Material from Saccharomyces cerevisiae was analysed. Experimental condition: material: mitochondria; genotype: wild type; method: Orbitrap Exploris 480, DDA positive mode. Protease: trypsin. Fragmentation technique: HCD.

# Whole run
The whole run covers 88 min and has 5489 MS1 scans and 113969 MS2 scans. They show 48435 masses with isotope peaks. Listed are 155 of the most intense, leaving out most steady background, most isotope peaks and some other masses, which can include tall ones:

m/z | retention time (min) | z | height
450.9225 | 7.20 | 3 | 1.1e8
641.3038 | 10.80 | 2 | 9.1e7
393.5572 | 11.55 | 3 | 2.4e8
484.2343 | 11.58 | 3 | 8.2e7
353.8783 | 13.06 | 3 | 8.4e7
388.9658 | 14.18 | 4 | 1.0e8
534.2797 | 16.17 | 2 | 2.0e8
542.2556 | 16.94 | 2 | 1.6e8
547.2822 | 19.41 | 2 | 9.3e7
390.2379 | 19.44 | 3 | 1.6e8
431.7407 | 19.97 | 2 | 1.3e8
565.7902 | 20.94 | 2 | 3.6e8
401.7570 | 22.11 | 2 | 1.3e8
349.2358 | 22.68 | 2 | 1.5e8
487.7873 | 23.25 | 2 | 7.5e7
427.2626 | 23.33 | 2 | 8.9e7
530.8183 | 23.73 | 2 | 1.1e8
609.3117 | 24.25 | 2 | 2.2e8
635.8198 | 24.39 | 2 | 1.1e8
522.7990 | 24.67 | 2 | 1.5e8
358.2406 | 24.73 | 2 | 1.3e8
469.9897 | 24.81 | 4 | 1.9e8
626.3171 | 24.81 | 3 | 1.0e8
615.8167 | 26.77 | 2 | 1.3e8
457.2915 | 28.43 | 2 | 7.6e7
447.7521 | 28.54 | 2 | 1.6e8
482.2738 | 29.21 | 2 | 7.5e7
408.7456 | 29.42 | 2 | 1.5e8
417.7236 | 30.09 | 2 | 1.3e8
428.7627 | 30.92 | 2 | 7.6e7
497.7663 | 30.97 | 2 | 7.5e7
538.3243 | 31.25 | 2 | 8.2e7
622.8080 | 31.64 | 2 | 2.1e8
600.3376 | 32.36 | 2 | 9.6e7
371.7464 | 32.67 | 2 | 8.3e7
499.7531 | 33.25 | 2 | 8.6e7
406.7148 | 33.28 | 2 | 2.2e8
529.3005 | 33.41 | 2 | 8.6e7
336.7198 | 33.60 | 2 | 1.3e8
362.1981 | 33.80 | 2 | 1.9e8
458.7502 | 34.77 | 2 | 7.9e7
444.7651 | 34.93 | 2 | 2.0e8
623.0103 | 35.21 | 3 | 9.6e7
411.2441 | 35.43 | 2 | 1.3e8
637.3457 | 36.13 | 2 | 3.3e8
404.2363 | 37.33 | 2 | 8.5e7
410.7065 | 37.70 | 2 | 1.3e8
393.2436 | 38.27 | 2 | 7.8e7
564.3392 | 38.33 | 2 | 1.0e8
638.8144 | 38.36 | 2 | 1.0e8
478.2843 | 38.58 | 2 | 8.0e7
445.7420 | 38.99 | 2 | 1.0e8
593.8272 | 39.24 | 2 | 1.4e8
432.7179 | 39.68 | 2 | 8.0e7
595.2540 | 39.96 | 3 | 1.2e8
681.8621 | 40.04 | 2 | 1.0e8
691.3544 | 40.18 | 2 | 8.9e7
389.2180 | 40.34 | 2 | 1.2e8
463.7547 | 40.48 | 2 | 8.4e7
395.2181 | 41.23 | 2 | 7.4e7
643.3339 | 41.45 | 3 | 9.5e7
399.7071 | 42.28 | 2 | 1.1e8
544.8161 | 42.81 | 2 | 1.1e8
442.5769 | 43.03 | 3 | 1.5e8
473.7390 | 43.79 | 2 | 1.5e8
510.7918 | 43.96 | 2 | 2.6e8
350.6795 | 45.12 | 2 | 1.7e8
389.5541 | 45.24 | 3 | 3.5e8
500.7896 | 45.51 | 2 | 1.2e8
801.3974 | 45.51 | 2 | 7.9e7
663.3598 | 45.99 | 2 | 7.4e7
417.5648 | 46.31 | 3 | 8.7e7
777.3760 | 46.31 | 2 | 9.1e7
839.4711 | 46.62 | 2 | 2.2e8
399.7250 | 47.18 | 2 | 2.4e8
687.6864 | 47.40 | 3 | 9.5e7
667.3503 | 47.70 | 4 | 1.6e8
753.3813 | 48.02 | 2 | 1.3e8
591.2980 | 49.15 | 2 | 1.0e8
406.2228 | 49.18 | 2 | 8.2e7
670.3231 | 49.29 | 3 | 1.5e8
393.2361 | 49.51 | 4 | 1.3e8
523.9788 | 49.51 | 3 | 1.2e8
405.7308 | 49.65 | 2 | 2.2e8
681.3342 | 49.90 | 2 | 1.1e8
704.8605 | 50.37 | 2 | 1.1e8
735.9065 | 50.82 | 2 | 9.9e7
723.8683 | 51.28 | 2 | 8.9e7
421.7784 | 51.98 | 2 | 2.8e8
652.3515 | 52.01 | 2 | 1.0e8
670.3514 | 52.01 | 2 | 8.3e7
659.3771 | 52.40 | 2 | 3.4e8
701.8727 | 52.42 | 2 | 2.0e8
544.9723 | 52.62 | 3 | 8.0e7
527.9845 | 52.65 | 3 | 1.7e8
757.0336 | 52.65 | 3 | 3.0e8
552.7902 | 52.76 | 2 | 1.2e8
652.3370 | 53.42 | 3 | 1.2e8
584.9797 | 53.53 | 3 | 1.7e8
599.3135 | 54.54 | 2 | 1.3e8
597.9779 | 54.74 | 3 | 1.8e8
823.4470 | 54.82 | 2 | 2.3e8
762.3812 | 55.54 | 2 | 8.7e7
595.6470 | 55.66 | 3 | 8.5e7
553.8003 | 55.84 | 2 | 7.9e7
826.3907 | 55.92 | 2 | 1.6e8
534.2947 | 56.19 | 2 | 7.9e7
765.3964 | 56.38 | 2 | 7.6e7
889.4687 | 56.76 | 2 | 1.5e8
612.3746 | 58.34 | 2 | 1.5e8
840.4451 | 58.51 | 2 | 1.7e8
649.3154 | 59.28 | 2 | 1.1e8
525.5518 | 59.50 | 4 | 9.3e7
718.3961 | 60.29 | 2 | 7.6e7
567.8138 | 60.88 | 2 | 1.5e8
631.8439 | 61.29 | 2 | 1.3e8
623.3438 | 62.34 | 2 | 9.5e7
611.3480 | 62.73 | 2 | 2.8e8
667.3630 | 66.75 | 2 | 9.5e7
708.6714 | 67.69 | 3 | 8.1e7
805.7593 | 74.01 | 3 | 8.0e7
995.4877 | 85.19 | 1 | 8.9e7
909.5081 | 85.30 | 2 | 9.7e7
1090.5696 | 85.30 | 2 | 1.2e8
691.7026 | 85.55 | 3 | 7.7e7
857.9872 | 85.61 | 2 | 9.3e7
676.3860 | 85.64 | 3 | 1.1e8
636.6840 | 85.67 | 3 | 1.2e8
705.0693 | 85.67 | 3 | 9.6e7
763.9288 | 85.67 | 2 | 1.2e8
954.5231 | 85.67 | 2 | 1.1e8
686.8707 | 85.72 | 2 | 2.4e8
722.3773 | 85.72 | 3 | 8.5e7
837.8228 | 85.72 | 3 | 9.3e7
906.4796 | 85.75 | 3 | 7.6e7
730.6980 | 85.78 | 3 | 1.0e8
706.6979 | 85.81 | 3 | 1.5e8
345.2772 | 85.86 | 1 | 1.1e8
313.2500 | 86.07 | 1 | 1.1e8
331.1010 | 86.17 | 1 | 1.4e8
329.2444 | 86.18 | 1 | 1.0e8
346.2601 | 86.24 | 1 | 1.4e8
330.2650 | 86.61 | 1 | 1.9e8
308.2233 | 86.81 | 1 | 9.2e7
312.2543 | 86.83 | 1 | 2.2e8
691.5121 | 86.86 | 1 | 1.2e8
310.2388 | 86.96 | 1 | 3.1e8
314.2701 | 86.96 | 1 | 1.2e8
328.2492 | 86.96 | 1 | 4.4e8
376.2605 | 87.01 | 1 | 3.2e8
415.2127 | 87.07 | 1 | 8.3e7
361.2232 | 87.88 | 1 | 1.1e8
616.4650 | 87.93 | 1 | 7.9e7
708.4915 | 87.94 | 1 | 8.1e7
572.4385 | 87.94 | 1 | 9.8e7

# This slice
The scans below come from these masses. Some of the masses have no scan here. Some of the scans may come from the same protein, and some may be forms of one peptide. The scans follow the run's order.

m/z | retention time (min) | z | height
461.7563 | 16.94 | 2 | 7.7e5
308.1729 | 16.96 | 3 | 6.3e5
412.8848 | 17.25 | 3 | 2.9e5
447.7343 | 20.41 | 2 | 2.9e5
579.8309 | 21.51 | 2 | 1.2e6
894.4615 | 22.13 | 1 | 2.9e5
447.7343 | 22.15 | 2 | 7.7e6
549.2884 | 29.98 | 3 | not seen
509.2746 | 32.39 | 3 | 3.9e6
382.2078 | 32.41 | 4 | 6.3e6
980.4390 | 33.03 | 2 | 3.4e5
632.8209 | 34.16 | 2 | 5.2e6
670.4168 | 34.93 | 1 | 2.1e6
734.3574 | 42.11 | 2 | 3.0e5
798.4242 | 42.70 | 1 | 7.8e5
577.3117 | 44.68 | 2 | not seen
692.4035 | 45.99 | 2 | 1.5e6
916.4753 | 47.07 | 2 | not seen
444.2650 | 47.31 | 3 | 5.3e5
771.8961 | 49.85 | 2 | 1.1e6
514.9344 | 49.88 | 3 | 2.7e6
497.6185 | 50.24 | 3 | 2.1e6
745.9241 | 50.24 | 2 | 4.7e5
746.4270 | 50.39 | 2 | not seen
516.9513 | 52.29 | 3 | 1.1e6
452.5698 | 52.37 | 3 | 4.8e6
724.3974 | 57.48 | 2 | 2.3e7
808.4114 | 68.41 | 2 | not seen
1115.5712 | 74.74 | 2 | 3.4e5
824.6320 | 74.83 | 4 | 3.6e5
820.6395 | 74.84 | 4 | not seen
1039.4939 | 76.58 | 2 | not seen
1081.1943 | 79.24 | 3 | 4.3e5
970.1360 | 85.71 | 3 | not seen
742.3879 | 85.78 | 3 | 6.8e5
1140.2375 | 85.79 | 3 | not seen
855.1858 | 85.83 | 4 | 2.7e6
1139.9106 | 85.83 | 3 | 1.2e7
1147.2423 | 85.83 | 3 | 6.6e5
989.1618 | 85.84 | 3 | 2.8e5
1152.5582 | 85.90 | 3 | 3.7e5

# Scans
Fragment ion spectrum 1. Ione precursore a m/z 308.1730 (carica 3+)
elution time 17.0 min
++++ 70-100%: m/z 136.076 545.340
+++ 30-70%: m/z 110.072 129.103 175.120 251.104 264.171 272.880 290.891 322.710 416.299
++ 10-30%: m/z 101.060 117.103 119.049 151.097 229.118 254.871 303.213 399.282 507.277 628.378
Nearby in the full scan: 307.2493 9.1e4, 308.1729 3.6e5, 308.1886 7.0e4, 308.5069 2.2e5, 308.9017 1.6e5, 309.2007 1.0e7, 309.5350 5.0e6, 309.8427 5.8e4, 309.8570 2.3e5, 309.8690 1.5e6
Fragment annotation:
mz,ion
175.12,y1
303.21,y2
416.30,y3
545.34,y4
322.71,y5 2+
264.17,y4-H2O 2+
251.10,a2
229.12,VE internal
136.08,immonium Y
Hits:
1. DYVELKR | 99%

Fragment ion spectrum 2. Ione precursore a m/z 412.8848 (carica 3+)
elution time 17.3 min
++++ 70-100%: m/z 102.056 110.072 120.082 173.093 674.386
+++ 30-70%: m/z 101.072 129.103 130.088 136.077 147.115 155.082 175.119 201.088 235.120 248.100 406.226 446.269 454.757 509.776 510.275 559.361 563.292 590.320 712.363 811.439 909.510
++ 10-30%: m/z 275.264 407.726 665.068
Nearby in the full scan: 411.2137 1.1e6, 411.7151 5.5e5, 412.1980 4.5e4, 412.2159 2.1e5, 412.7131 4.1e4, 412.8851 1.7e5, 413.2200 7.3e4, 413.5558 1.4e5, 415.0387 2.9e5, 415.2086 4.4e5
Fragment annotation:
mz,ion
175.12,y1
446.27,y4
559.36,y5
674.39,y6
811.44,y7
406.23,y7 2+
454.76,y8 2+
201.09,b2
509.78,y9-H2O 2+
510.28,y9-NH3 2+
173.09,a2
235.12,PH internal
101.07,immonium Q
102.06,immonium E
110.07,immonium H
Hits:
1. AEQPHDLSAIR | 99%

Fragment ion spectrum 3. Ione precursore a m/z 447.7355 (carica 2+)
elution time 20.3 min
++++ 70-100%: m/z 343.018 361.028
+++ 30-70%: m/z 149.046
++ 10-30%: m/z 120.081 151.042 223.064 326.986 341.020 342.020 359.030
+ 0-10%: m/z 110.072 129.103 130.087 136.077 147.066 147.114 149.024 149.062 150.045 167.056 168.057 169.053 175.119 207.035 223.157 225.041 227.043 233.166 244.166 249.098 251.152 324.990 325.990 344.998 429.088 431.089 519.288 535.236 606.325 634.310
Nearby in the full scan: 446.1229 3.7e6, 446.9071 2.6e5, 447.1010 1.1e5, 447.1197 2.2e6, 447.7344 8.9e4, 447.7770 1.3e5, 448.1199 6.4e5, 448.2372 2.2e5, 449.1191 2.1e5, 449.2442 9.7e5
Fragment annotation:
mz,ion
147.11,y1
535.24,y5
634.31,y6
129.10,y1-H2O
130.09,y1-NH3
233.17,a2
120.08,immonium F
Hits:
1. FLVSN[Deamidated]GEK | 55%

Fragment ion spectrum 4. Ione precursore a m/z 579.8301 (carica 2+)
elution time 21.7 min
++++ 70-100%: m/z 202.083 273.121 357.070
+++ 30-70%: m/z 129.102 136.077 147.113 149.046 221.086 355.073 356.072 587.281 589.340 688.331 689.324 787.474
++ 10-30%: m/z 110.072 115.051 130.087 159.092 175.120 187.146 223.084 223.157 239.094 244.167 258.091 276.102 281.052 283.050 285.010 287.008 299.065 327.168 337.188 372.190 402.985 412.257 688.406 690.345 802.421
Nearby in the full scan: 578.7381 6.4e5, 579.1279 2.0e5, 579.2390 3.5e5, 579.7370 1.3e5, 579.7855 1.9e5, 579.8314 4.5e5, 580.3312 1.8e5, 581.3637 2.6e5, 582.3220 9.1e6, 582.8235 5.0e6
Fragment annotation: none
Hits: unassigned

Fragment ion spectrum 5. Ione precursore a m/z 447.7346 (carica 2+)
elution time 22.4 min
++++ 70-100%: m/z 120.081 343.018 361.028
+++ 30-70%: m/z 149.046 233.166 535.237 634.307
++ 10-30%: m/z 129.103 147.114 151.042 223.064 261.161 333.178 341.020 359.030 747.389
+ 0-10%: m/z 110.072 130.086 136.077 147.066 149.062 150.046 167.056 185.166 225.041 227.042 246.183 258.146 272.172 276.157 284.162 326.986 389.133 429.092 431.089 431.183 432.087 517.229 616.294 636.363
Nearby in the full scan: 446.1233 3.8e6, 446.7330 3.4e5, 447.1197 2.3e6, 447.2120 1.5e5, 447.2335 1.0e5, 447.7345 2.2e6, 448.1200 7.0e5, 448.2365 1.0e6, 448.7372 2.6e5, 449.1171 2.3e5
Fragment annotation:
mz,ion
147.11,y1
276.16,y2
333.18,y3
535.24,y5
634.31,y6
747.39,y7
261.16,b2
129.10,y1-H2O
130.09,y1-NH3
258.15,y2-H2O
431.18,y4-NH3
517.23,y5-H2O
616.29,y6-H2O
233.17,a2
389.13,SN[Deamidated]GE internal
120.08,immonium F
Hits:
1. FLVSN[Deamidated]GEK | 98%

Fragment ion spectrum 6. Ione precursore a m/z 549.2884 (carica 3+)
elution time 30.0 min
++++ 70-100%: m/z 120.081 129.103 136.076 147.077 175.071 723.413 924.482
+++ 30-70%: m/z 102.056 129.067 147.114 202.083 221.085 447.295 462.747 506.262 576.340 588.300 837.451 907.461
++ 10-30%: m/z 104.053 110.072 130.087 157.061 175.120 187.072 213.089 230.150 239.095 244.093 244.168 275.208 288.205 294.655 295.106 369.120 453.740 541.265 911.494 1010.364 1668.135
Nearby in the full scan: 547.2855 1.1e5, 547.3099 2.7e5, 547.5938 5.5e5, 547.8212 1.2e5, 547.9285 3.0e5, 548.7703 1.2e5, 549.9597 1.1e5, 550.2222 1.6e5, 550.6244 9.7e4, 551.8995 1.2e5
Fragment annotation:
mz,ion
147.11,y1
588.30,y6
294.66,y6 2+
911.49,b8
129.10,y1-H2O
130.09,y1-NH3
230.15,y2-H2O
102.06,immonium E
120.08,immonium F
Hits:
1. KLITNPDEFPDGATK | 60%

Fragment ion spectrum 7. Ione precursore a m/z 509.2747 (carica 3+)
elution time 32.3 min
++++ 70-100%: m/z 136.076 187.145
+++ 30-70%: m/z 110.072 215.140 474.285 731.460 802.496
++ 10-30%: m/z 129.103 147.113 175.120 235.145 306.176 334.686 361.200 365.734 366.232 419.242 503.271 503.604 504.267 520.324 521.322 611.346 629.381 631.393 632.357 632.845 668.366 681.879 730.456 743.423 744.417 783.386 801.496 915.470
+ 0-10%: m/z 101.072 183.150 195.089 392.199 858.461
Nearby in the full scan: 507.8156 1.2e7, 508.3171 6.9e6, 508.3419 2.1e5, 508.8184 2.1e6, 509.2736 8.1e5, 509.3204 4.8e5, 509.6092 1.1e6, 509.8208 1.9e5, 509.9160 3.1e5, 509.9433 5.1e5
Fragment annotation:
mz,ion
175.12,y1
361.20,y2
474.29,y3
611.35,y4
306.18,y4 2+
668.37,y5
334.69,y5 2+
392.20,y6 2+
681.88,y11 2+
419.24,b3
629.38,b5
743.42,b6
915.47,b8
235.15,a2
503.27,precursor-H2O 3+
503.60,precursor-NH3 3+
195.09,GH internal
110.07,immonium H
136.08,immonium Y
Hits:
1. YVRPLNN[Deamidated]GHLWR | 99%

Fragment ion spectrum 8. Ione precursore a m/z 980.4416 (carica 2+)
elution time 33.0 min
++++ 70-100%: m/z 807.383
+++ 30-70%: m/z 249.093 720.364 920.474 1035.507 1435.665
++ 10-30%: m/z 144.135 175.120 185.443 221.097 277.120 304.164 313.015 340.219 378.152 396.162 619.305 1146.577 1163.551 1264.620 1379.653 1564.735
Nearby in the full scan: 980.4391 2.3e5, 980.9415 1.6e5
Fragment annotation:
mz,ion
175.12,y1
304.16,y2
619.31,y5
720.36,y6
807.38,y7
920.47,y8
1035.51,y9
1163.55,y10
1264.62,y11
1435.67,y13
1564.74,y14
249.09,b2
396.16,b3
378.15,b3-H2O
221.10,a2
277.12,FE internal
Hits:
1. M[Oxidation]TFEGNTQDISTSVEER | 99%

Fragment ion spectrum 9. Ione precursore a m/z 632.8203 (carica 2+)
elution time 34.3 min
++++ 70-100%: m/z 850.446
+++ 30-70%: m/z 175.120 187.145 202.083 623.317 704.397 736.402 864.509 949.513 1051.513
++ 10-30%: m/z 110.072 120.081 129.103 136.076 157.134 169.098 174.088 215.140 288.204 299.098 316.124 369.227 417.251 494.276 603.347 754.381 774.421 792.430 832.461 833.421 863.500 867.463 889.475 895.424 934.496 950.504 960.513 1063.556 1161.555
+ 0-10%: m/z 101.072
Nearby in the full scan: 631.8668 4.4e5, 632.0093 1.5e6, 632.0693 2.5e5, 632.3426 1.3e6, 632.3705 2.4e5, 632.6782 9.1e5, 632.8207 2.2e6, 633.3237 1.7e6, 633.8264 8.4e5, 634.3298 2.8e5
Fragment annotation:
mz,ion
175.12,y1
494.28,y4
623.32,y5
736.40,y6
850.45,y7
949.51,y8
1063.56,y9
202.08,b2
316.12,b3
833.42,y7-NH3
299.10,b3-NH3
174.09,a2
120.08,immonium F
Hits:
1. NSNVNIEFATR | 99%

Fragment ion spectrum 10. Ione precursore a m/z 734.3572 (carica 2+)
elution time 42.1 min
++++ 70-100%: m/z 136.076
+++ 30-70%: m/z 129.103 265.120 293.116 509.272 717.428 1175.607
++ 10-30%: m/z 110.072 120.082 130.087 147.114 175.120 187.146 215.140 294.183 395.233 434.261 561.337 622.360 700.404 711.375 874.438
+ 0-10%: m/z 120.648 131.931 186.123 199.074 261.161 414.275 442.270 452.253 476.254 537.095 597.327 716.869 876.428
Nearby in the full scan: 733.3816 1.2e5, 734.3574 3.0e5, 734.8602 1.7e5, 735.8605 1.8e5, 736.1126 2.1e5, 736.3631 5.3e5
Fragment annotation:
mz,ion
147.11,y1
434.26,y4
597.33,y5
711.38,y6
874.44,y7
1175.61,y10
293.12,b2
129.10,y1-H2O
130.09,y1-NH3
265.12,a2
187.15,TL-CO internal
215.14,TL internal
136.08,immonium Y
Hits:
1. YESTLYNYSSLK | 99%

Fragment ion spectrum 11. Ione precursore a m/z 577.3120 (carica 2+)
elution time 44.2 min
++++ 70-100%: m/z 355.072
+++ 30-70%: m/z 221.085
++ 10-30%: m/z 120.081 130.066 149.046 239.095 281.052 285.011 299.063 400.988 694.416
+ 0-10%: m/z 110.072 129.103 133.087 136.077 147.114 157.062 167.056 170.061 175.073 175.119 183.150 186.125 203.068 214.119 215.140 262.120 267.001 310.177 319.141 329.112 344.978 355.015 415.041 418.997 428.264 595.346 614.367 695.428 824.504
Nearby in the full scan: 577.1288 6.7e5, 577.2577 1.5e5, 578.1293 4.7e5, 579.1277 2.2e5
Fragment annotation:
mz,ion
147.11,y1
310.18,y2
595.35,y5
694.42,y6
203.07,b2
129.10,y1-H2O
329.11,b4-H2O
175.07,a2
136.08,immonium Y
Hits:
1. SDSGIVTLAYK | 85%

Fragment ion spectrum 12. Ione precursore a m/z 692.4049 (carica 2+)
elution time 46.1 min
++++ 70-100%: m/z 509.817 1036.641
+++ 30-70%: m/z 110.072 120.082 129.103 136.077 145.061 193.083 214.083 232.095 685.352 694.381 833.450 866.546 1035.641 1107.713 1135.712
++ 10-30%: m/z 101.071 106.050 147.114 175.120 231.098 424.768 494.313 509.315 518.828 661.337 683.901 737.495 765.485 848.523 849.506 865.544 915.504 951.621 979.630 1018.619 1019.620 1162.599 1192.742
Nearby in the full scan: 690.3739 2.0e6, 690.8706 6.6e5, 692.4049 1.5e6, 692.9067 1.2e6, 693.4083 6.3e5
Fragment annotation:
mz,ion
106.05,y1
193.08,y2
1035.64,b10
232.10,y3-H2O
494.31,b4-NH3
1018.62,b10-NH3
509.32,b10-H2O 2+
101.07,a1
683.90,precursor-NH3 2+
1019.62,b10-NH3 isotope
Hits:
1. QLLRPGVTLGVGSS | 50%

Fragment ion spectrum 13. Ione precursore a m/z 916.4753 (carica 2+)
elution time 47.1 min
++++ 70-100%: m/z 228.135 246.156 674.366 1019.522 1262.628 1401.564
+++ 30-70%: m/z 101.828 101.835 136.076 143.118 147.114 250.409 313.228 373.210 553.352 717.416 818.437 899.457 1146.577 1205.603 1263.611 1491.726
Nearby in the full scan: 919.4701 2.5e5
Fragment annotation:
mz,ion
147.11,y1
818.44,y7
1019.52,y9
1205.60,y10
1262.63,y11
1491.73,y13
228.14,b3
143.12,a2
Hits:
1. GLGLTQGWSNTNNLQTK | 90%

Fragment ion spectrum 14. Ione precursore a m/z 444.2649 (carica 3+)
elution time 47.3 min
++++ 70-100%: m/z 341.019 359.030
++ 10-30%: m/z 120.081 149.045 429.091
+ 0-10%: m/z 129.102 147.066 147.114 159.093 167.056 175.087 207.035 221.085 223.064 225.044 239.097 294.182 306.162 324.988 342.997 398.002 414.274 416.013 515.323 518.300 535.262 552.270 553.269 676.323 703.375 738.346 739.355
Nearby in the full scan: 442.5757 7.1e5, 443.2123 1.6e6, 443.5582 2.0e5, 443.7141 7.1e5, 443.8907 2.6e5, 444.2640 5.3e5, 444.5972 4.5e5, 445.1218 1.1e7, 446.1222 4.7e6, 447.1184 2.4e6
Fragment annotation:
mz,ion
147.11,y1
414.27,y4
515.32,y5
518.30,b4
703.38,b6
129.10,y1-H2O
120.08,immonium F
Hits:
1. KLEFANLTPGLK | 80%

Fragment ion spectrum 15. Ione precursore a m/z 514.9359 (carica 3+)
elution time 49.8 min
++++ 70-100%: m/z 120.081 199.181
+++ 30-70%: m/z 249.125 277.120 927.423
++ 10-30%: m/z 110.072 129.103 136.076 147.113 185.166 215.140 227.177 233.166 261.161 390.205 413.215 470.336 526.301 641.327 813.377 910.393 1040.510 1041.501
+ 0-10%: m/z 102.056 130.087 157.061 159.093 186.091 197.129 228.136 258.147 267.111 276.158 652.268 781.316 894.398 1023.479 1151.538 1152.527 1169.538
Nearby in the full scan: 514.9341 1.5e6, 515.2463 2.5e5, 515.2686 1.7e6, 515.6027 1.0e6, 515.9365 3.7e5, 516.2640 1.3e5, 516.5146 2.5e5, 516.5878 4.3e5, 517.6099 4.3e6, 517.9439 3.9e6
Fragment annotation:
mz,ion
147.11,y1
276.16,y2
413.22,y3
526.30,y4
641.33,y5
813.38,y7
927.42,y8
1040.51,y9
1169.54,y10
227.18,b2
129.10,y1-H2O
130.09,y1-NH3
258.15,y2-H2O
910.39,y8-NH3
1023.48,y9-NH3
1151.54,y10-H2O
1152.53,y10-NH3
199.18,a2
228.14,IN internal
233.17,LF-CO internal
249.13,FE-CO internal
261.16,LF internal
267.11,HE internal
277.12,FE internal
390.21,LFE internal
102.06,immonium E
110.07,immonium H
120.08,immonium F
Hits:
1. ILFEINGDDLHEK | 99%

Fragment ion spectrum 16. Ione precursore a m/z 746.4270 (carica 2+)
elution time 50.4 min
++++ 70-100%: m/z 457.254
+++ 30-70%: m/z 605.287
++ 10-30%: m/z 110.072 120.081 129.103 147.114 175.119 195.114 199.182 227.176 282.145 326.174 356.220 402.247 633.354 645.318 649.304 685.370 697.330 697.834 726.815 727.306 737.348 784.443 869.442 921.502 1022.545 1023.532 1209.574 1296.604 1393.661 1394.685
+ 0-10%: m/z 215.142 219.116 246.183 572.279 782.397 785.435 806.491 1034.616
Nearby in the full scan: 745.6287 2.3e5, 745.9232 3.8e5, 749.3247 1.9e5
Fragment annotation:
mz,ion
175.12,y1
457.25,y4
572.28,y5
685.37,y6
784.44,y7
921.50,y8
1022.55,y9
227.18,b2
356.22,b3
806.49,b7
1034.62,b9
199.18,a2
215.14,IT internal
326.17,IDP internal
110.07,immonium H
Hits:
1. LLEITHVIDPNAR at M+1 | 99%

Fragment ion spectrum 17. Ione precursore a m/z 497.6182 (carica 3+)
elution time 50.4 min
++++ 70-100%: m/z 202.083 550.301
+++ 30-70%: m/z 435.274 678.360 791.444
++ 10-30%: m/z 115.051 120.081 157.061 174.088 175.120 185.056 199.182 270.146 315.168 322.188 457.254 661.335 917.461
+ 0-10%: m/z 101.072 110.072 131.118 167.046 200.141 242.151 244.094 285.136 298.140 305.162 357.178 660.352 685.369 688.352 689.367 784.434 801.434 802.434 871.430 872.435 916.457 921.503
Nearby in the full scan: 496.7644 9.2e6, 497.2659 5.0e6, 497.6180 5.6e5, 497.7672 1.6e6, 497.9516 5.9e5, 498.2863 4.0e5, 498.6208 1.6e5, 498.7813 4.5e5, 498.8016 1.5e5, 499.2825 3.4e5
Fragment annotation:
mz,ion
175.12,y1
457.25,y4
685.37,y6
784.43,y7
921.50,y8
199.18,a2
110.07,immonium H
Hits:
1. LLEITHVIDPNAR | 90%

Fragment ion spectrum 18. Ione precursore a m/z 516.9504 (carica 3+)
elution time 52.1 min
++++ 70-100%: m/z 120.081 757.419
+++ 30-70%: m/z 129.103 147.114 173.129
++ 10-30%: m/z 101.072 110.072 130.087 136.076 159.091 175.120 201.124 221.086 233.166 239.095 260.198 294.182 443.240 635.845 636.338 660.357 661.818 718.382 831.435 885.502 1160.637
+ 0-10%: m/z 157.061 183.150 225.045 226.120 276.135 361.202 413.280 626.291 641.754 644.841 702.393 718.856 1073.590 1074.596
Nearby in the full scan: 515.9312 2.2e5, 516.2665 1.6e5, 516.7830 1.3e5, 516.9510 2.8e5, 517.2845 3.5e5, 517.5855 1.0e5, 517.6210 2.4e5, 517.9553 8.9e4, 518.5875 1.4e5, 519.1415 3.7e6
Fragment annotation:
mz,ion
175.12,y1
361.20,y2
660.36,y4
757.42,y5
885.50,y6
1073.59,y8
1160.64,y9
644.84,y10 2+
718.38,y11 2+
635.85,y10-H2O 2+
636.34,y10-NH3 2+
233.17,a2
276.14,FQ internal
101.07,immonium Q
120.08,immonium F
159.09,immonium W
1074.60,y8 isotope
Hits:
1. IFQSSTKPLWWR | 99%

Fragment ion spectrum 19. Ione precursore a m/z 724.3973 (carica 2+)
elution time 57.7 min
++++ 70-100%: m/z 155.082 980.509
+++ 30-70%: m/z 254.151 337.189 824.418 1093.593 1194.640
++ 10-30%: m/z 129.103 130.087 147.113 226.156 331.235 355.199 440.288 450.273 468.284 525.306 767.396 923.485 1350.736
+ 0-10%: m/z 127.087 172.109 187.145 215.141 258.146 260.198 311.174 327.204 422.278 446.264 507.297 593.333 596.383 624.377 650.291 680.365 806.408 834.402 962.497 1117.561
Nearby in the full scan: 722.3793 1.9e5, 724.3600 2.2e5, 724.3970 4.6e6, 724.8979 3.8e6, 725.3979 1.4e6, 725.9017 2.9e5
Fragment annotation:
mz,ion
147.11,y1
260.20,y2
331.24,y3
446.26,y4
593.33,y5
680.37,y6
767.40,y7
824.42,y8
923.49,y9
980.51,y10
1093.59,y11
1194.64,y12
1350.74,y14
155.08,b2
254.15,b3
355.20,b4
468.28,b5
525.31,b6
624.38,b7
1117.56,b12
129.10,y1-H2O
130.09,y1-NH3
806.41,y8-H2O
962.50,y10-H2O
337.19,b4-H2O
450.27,b5-H2O
507.30,b6-H2O
127.09,a2
226.16,a3
327.20,a4
440.29,a5
596.38,a7
187.15,TL-CO internal
215.14,TL internal
258.15,GVT internal
Hits:
1. PGVTLGVGSSFDALK | 99%

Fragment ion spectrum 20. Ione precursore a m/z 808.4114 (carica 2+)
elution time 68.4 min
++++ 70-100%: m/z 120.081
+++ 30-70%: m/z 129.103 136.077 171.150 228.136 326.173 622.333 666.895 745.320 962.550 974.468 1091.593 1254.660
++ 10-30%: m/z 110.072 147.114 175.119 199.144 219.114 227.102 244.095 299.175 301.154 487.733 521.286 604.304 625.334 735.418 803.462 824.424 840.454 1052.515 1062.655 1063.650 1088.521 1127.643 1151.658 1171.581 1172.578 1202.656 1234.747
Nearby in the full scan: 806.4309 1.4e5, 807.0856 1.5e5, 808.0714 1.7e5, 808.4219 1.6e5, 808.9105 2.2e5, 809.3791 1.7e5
Fragment annotation:
mz,ion
175.12,y1
521.29,y5
622.33,y6
735.42,y7
962.55,y9
1091.59,y10
1254.66,y11
120.08,immonium F
136.08,immonium Y
Hits:
1. LTM[Oxidation]YENLLTGAFAR | 99%

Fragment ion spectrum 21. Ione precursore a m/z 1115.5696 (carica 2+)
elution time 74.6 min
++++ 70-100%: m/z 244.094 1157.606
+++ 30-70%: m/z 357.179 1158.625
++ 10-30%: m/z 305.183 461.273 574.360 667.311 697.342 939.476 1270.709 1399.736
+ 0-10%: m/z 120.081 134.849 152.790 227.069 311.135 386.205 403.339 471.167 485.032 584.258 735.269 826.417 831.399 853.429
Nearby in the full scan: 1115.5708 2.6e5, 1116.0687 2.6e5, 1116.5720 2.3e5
Fragment annotation:
mz,ion
305.18,y3
461.27,y5
574.36,y6
1157.61,y11
1399.74,y13
244.09,b2
357.18,b3
831.40,b7
227.07,b2-NH3
667.31,b6-NH3
584.26,PEEDI internal
697.34,PEEDII internal
120.08,immonium F
Hits:
1. DQIVNNFELPEEDIIGVSAK | 90%

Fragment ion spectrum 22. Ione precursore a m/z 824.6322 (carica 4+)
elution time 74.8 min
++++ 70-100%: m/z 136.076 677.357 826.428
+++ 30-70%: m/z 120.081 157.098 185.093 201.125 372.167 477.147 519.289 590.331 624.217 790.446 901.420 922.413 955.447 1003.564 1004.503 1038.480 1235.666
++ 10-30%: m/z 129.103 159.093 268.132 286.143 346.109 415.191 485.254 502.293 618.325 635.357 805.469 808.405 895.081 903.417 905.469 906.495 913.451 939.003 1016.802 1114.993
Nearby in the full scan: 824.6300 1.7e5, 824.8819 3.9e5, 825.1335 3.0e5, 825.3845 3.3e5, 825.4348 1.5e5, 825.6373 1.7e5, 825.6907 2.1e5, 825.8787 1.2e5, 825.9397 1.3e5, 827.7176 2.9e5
Fragment annotation:
mz,ion
519.29,y5
590.33,y6
677.36,y7
790.45,y8
905.47,y9
185.09,b2
286.14,b3
268.13,b3-H2O
415.19,b4-H2O
157.10,a2
120.08,immonium F
136.08,immonium Y
Hits:
1. SPTFVGDLTM[Oxidation]AHEGIVGGAEFGYDISAGSISR and a calcium ion in place of two protons (+37.947 Da), position not fixed by the fragments | 40%

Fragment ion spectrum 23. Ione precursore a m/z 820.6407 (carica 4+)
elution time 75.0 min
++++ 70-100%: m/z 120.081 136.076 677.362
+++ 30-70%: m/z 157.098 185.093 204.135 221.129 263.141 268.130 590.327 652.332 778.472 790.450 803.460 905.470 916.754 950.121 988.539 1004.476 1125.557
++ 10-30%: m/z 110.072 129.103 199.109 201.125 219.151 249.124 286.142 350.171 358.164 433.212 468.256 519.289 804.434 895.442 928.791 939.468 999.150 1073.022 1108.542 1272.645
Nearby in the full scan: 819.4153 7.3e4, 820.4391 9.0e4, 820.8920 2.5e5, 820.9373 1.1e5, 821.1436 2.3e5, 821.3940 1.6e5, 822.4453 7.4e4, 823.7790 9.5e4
Fragment annotation:
mz,ion
519.29,y5
590.33,y6
677.36,y7
790.45,y8
905.47,y9
1125.56,y11
1272.65,y12
939.47,y19 2+
916.75,y27 3+
185.09,b2
286.14,b3
433.21,b4
1004.48,b20 2+
1108.54,y11-NH3
268.13,b3-H2O
157.10,a2
199.11,PT internal
201.13,IS internal
221.13,TF-CO internal
249.12,TF internal
110.07,immonium H
120.08,immonium F
136.08,immonium Y
Hits:
1. SPTFVGDLTM[Oxidation]AHEGIVGGAEFGYDISAGSISR + a sodium ion in place of a proton (+21.982 Da) (site open) | 40%

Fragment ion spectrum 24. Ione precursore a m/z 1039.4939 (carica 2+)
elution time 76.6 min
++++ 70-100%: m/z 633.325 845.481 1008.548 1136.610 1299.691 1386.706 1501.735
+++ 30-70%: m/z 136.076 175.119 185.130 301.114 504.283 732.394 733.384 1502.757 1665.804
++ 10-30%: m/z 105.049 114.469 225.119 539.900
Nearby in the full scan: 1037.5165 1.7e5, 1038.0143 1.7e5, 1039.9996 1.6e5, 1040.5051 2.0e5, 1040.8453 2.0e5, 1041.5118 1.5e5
Fragment annotation:
mz,ion
175.12,y1
504.28,y4
633.33,y5
732.39,y6
845.48,y7
1008.55,y8
1136.61,y9
1386.71,y11
1501.74,y12
185.13,b2
136.08,immonium Y
Hits:
1. IANDYDSYQYLVESIER | 99%

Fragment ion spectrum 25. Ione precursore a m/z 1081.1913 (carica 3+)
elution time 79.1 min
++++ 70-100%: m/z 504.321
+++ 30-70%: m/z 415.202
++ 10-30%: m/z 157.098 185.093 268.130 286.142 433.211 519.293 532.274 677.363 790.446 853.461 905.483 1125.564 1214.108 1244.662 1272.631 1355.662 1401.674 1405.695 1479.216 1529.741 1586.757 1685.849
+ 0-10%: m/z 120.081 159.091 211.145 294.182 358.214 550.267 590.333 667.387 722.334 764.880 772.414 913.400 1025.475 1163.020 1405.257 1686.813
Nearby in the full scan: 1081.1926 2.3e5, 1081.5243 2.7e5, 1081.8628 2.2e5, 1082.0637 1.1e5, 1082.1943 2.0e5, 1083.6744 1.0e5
Fragment annotation:
mz,ion
519.29,y5
590.33,y6
677.36,y7
790.45,y8
905.48,y9
1125.56,y11
1272.63,y12
1401.67,y13
1529.74,y15
1586.76,y16
1685.85,y17
1355.66,y27 2+
185.09,b2
286.14,b3
433.21,b4
532.27,b5
722.33,b14 2+
358.21,y3-NH3
268.13,b3-H2O
415.20,b4-H2O
157.10,a2
120.08,immonium F
Hits:
1. SPTFVGDLTMAHEGIVGGAEFGYDISAGSISR | 90%

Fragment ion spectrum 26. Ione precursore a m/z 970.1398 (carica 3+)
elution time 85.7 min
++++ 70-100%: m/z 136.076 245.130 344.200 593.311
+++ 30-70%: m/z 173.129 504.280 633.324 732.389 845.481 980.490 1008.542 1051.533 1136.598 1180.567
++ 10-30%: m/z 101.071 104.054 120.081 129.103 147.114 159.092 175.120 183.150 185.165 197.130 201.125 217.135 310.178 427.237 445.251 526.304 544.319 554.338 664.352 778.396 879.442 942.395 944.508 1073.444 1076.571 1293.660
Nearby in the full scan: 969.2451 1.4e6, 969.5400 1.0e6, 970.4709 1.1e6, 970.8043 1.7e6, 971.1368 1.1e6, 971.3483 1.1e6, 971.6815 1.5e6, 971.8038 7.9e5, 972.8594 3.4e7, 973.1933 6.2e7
Fragment annotation:
mz,ion
175.12,y1
504.28,y4
633.32,y5
732.39,y6
845.48,y7
1008.54,y8
1136.60,y9
944.51,b9
185.17,a2
101.07,immonium Q
104.05,immonium M
136.08,immonium Y
Hits:
1. VLPVM[Oxidation]GSMIANDYDSYQYLVESIER | 45%
2. VLPVMGSM[Oxidation]IANDYDSYQYLVESIER | 45%

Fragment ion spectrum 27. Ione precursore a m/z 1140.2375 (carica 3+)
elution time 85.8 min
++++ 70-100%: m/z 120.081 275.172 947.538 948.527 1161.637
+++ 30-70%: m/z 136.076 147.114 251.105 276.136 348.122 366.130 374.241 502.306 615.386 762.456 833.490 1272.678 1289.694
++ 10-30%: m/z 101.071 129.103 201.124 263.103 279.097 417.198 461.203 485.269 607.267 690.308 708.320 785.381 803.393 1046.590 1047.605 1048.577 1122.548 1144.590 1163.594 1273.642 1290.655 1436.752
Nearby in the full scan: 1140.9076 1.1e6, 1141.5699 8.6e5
Fragment annotation:
mz,ion
147.11,y1
275.17,y3
374.24,y4
502.31,y5
615.39,y6
762.46,y7
833.49,y8
947.54,y9
1046.59,y10
1161.64,y11
1289.69,y12
1436.75,y13
279.10,b2
366.13,b3
607.27,b6
708.32,b7
129.10,y1-H2O
201.12,y2-NH3
485.27,y5-NH3
1144.59,y11-NH3
1272.68,y12-NH3
1290.66,y23-H2O 2+
348.12,b3-H2O
461.20,b4-H2O
690.31,b7-H2O
803.39,b8-H2O
251.11,a2
263.10,DF internal
276.14,FQ internal
417.20,TTVD internal
101.07,immonium Q
120.08,immonium F
136.08,immonium Y
Hits:
1. DYSLGATLNNEQITTVDFFQN[Deamidated]VNAFLQVGAK | 50%
2. DYSLGATLNNEQITTVDFFQNVN[Deamidated]AFLQVGAK | 45%

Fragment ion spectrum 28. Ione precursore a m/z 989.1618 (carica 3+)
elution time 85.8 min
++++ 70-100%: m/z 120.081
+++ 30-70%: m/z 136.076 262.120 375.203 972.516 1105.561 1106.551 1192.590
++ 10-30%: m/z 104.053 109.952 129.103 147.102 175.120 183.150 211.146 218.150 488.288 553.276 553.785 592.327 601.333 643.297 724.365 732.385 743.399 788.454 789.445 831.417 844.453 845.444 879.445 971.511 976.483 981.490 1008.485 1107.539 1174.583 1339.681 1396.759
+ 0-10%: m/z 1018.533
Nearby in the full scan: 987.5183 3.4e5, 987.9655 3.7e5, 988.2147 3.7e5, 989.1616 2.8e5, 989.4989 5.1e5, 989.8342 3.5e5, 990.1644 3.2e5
Fragment annotation:
mz,ion
218.15,y2
732.39,y7
879.45,y8
1008.49,y9
1105.56,y10
553.28,y10 2+
1192.59,y11
262.12,b2
375.20,b3
488.29,b4
831.42,b7
129.10,y1-H2O
1174.58,y11-H2O
104.05,immonium M
120.08,immonium F
136.08,immonium Y
Hits:
1. FNILLDDVSITYMTFSPEFTNAVEAK | 90%

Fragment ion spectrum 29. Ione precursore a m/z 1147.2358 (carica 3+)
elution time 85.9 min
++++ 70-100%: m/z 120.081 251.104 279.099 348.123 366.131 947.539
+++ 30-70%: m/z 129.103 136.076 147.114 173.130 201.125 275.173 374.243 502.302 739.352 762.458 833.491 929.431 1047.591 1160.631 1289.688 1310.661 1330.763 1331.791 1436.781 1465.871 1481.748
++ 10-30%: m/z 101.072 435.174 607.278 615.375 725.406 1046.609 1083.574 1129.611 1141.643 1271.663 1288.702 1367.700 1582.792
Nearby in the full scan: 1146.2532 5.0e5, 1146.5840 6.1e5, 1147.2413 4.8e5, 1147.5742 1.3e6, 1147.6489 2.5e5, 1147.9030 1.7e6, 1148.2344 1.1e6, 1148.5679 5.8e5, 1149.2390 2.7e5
Fragment annotation:
mz,ion
147.11,y1
275.17,y3
374.24,y4
502.30,y5
615.38,y6
762.46,y7
833.49,y8
947.54,y9
1046.61,y10
1160.63,y11
1288.70,y12
279.10,b2
366.13,b3
607.28,b6
129.10,y1-H2O
201.13,y2-NH3
1271.66,y12-NH3
348.12,b3-H2O
251.10,a2
101.07,immonium Q
120.08,immonium F
136.08,immonium Y
Hits:
1. DYSLGATLNNEQITTVDFFQNVNAFLQVGAK, carrying a sodium ion in place of a proton (+21.982 Da) at an undetermined site | 40%

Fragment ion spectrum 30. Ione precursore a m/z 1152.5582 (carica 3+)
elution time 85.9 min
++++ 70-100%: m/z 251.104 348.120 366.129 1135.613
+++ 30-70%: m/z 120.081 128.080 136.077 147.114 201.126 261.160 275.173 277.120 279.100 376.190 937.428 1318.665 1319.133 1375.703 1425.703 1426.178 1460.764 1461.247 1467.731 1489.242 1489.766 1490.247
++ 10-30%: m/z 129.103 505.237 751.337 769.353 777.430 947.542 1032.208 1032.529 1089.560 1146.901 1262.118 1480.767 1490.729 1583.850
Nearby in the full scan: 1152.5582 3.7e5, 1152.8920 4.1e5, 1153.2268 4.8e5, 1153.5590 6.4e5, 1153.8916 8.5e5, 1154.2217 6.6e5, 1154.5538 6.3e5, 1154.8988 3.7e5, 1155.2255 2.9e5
Fragment annotation:
mz,ion
147.11,y1
275.17,y3
947.54,y9
1489.24,y27 2+
279.10,b2
366.13,b3
129.10,y1-H2O
201.13,y2-NH3
348.12,b3-H2O
251.10,a2
1146.90,precursor-NH3 3+
120.08,immonium F
136.08,immonium Y
Hits:
1. DYSLGATLNNEQITTVDFFQNVNAFLQVGAK, carrying a calcium ion in place of two protons (+37.947 Da) at an undetermined site | 40%

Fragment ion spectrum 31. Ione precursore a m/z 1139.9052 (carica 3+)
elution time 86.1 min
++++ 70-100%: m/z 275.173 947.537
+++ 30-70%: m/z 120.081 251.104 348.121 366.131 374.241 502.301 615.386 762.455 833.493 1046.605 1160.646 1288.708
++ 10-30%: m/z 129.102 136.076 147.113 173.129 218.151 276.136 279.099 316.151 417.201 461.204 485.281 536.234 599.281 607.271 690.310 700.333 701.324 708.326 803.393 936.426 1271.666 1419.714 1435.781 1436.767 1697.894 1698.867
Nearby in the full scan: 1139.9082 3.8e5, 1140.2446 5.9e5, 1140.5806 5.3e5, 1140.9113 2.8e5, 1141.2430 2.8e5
Fragment annotation:
mz,ion
147.11,y1
218.15,y2
275.17,y3
374.24,y4
502.30,y5
615.39,y6
762.46,y7
833.49,y8
947.54,y9
1046.61,y10
1160.65,y11
1288.71,y12
1435.78,y13
279.10,b2
366.13,b3
536.23,b5
607.27,b6
708.33,b7
129.10,y1-H2O
348.12,b3-H2O
461.20,b4-H2O
690.31,b7-H2O
803.39,b8-H2O
251.10,a2
276.14,FQ internal
316.15,TVD internal
417.20,TTVD internal
120.08,immonium F
136.08,immonium Y
Hits:
1. DYSLGATLNNEQITTVDFFQNVNAFLQVGAK | 99%

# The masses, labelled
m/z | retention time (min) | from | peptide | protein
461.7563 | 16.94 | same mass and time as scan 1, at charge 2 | DYVELKR | PHB2
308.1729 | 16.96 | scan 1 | DYVELKR | PHB2
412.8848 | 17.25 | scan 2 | AEQPHDLSAIR | YPL107W
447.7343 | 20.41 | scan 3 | FLVSN[Deamidated]GEK (uncertain) | COQ5, if the peptide is right
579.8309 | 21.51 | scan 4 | not assigned | -
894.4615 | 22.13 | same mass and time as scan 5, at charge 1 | FLVSN[Deamidated]GEK | COQ5
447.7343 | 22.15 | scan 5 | FLVSN[Deamidated]GEK | COQ5
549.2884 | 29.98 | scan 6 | KLITNPDEFPDGATK (uncertain) | GUF1, if the peptide is right
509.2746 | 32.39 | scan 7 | YVRPLNN[Deamidated]GHLWR | MRPL16
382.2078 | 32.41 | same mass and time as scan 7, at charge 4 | YVRPLNN[Deamidated]GHLWR | MRPL16
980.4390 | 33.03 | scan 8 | M[Oxidation]TFEGNTQDISTSVEER | YPL107W
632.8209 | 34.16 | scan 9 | NSNVNIEFATR | POR1
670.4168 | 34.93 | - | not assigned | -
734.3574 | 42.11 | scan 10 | YESTLYNYSSLK | HEM25 (or a close relative)
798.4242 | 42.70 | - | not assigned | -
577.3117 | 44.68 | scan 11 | SDSGIVTLAYK | POR1
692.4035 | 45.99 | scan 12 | QLLRPGVTLGVGSS (uncertain) | POR1, if the peptide is right
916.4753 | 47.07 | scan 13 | GLGLTQGWSNTNNLQTK | POR1
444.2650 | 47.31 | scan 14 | KLEFANLTPGLK (uncertain) | POR1, if the peptide is right
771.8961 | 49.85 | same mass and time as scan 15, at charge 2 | ILFEINGDDLHEK | MRPL16
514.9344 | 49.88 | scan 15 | ILFEINGDDLHEK | MRPL16
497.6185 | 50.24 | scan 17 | LLEITHVIDPNAR | GUF1
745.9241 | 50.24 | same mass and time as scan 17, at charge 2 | LLEITHVIDPNAR | GUF1
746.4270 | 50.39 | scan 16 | LLEITHVIDPNAR at M+1 | GUF1
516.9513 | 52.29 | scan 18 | IFQSSTKPLWWR | COX7
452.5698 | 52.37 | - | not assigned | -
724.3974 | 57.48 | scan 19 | PGVTLGVGSSFDALK | POR1
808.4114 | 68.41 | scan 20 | LTM[Oxidation]YENLLTGAFAR | HEM25 (or a close relative)
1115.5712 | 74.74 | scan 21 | DQIVNNFELPEEDIIGVSAK | GUF1
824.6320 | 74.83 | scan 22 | SPTFVGDLTM[Oxidation]AHEGIVGGAEFGYDISAGSISR + a calcium ion in place of two protons (+37.947 Da) (site open) (only a guess) | POR1, if the peptide is right
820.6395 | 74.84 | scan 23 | SPTFVGDLTM[Oxidation]AHEGIVGGAEFGYDISAGSISR with a sodium ion in place of a proton (+21.982 Da) (unlocalised) (only a guess) | POR1, if the peptide is right
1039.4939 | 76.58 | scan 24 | IANDYDSYQYLVESIER | COQ5
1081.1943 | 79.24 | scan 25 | SPTFVGDLTMAHEGIVGGAEFGYDISAGSISR | POR1
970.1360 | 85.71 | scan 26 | VLPVM[Oxidation]GSMIANDYDSYQYLVESIER (site uncertain) | COQ5
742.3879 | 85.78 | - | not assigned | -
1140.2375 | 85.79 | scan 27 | DYSLGATLNNEQITTVDFFQN[Deamidated]VNAFLQVGAK (site uncertain) | POR1
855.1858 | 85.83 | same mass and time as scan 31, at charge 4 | DYSLGATLNNEQITTVDFFQNVNAFLQVGAK | POR1
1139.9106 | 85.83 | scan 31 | DYSLGATLNNEQITTVDFFQNVNAFLQVGAK | POR1
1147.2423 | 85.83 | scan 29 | DYSLGATLNNEQITTVDFFQNVNAFLQVGAK plus a sodium ion in place of a proton (+21.982 Da), site not determined (only a guess) | POR1, if the peptide is right
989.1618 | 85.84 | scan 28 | FNILLDDVSITYMTFSPEFTNAVEAK | PHB2
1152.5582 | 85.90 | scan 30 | DYSLGATLNNEQITTVDFFQNVNAFLQVGAK with a calcium ion in place of two protons (+37.947 Da); the site is not settled (only a guess) | POR1, if the peptide is right

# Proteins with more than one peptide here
- Scans 1 and 28: 2 peptides of Prohibitin-2 (PHB2, P50085). These scans cover residues 192-217 and 264-270 of its 310 residues.
- Scans 2 and 8: 2 peptides of UPF0651 protein YPL107W, mitochondrial (YPL107W, Q02873). These scans cover residues 27-43 and 156-166 of its 248 residues.
- Scans 5, 24 and 26: 3 peptides of 2-methoxy-6-polyprenyl-1,4-benzoquinol methylase, mitochondrial (COQ5, P49017). These scans cover residues 175-182 and 246-270 of its 307 residues. Scan 3 may belong here too.
- Scans 7 and 15: 2 peptides of Large ribosomal subunit protein uL16m (MRPL16, P38064). These scans cover residues 100-111 and 147-159 of its 232 residues.
- Scans 9, 11, 13, 19, 25, 27 and 31: 6 peptides of Non-selective voltage-gated ion channel 1 (POR1, P04840). These scans cover residues 68-84, 133-164, 175-205, 214-224, 238-248 and 253-267 of its 283 residues. Scans 12, 14, 22, 23, 29 and 30 may belong here too.
- Scans 10 and 20: 2 peptides of Mitochondrial glycine transporter (HEM25, Q07534). These scans cover residues 115-128 and 145-156 of its 307 residues. Each could also come from a close relative.
- Scans 16, 17 and 21: 2 peptides of Translation factor GUF1, mitochondrial (GUF1, P46943). These scans cover residues 66-78 and 188-207 of its 645 residues. Scan 6 may belong here too.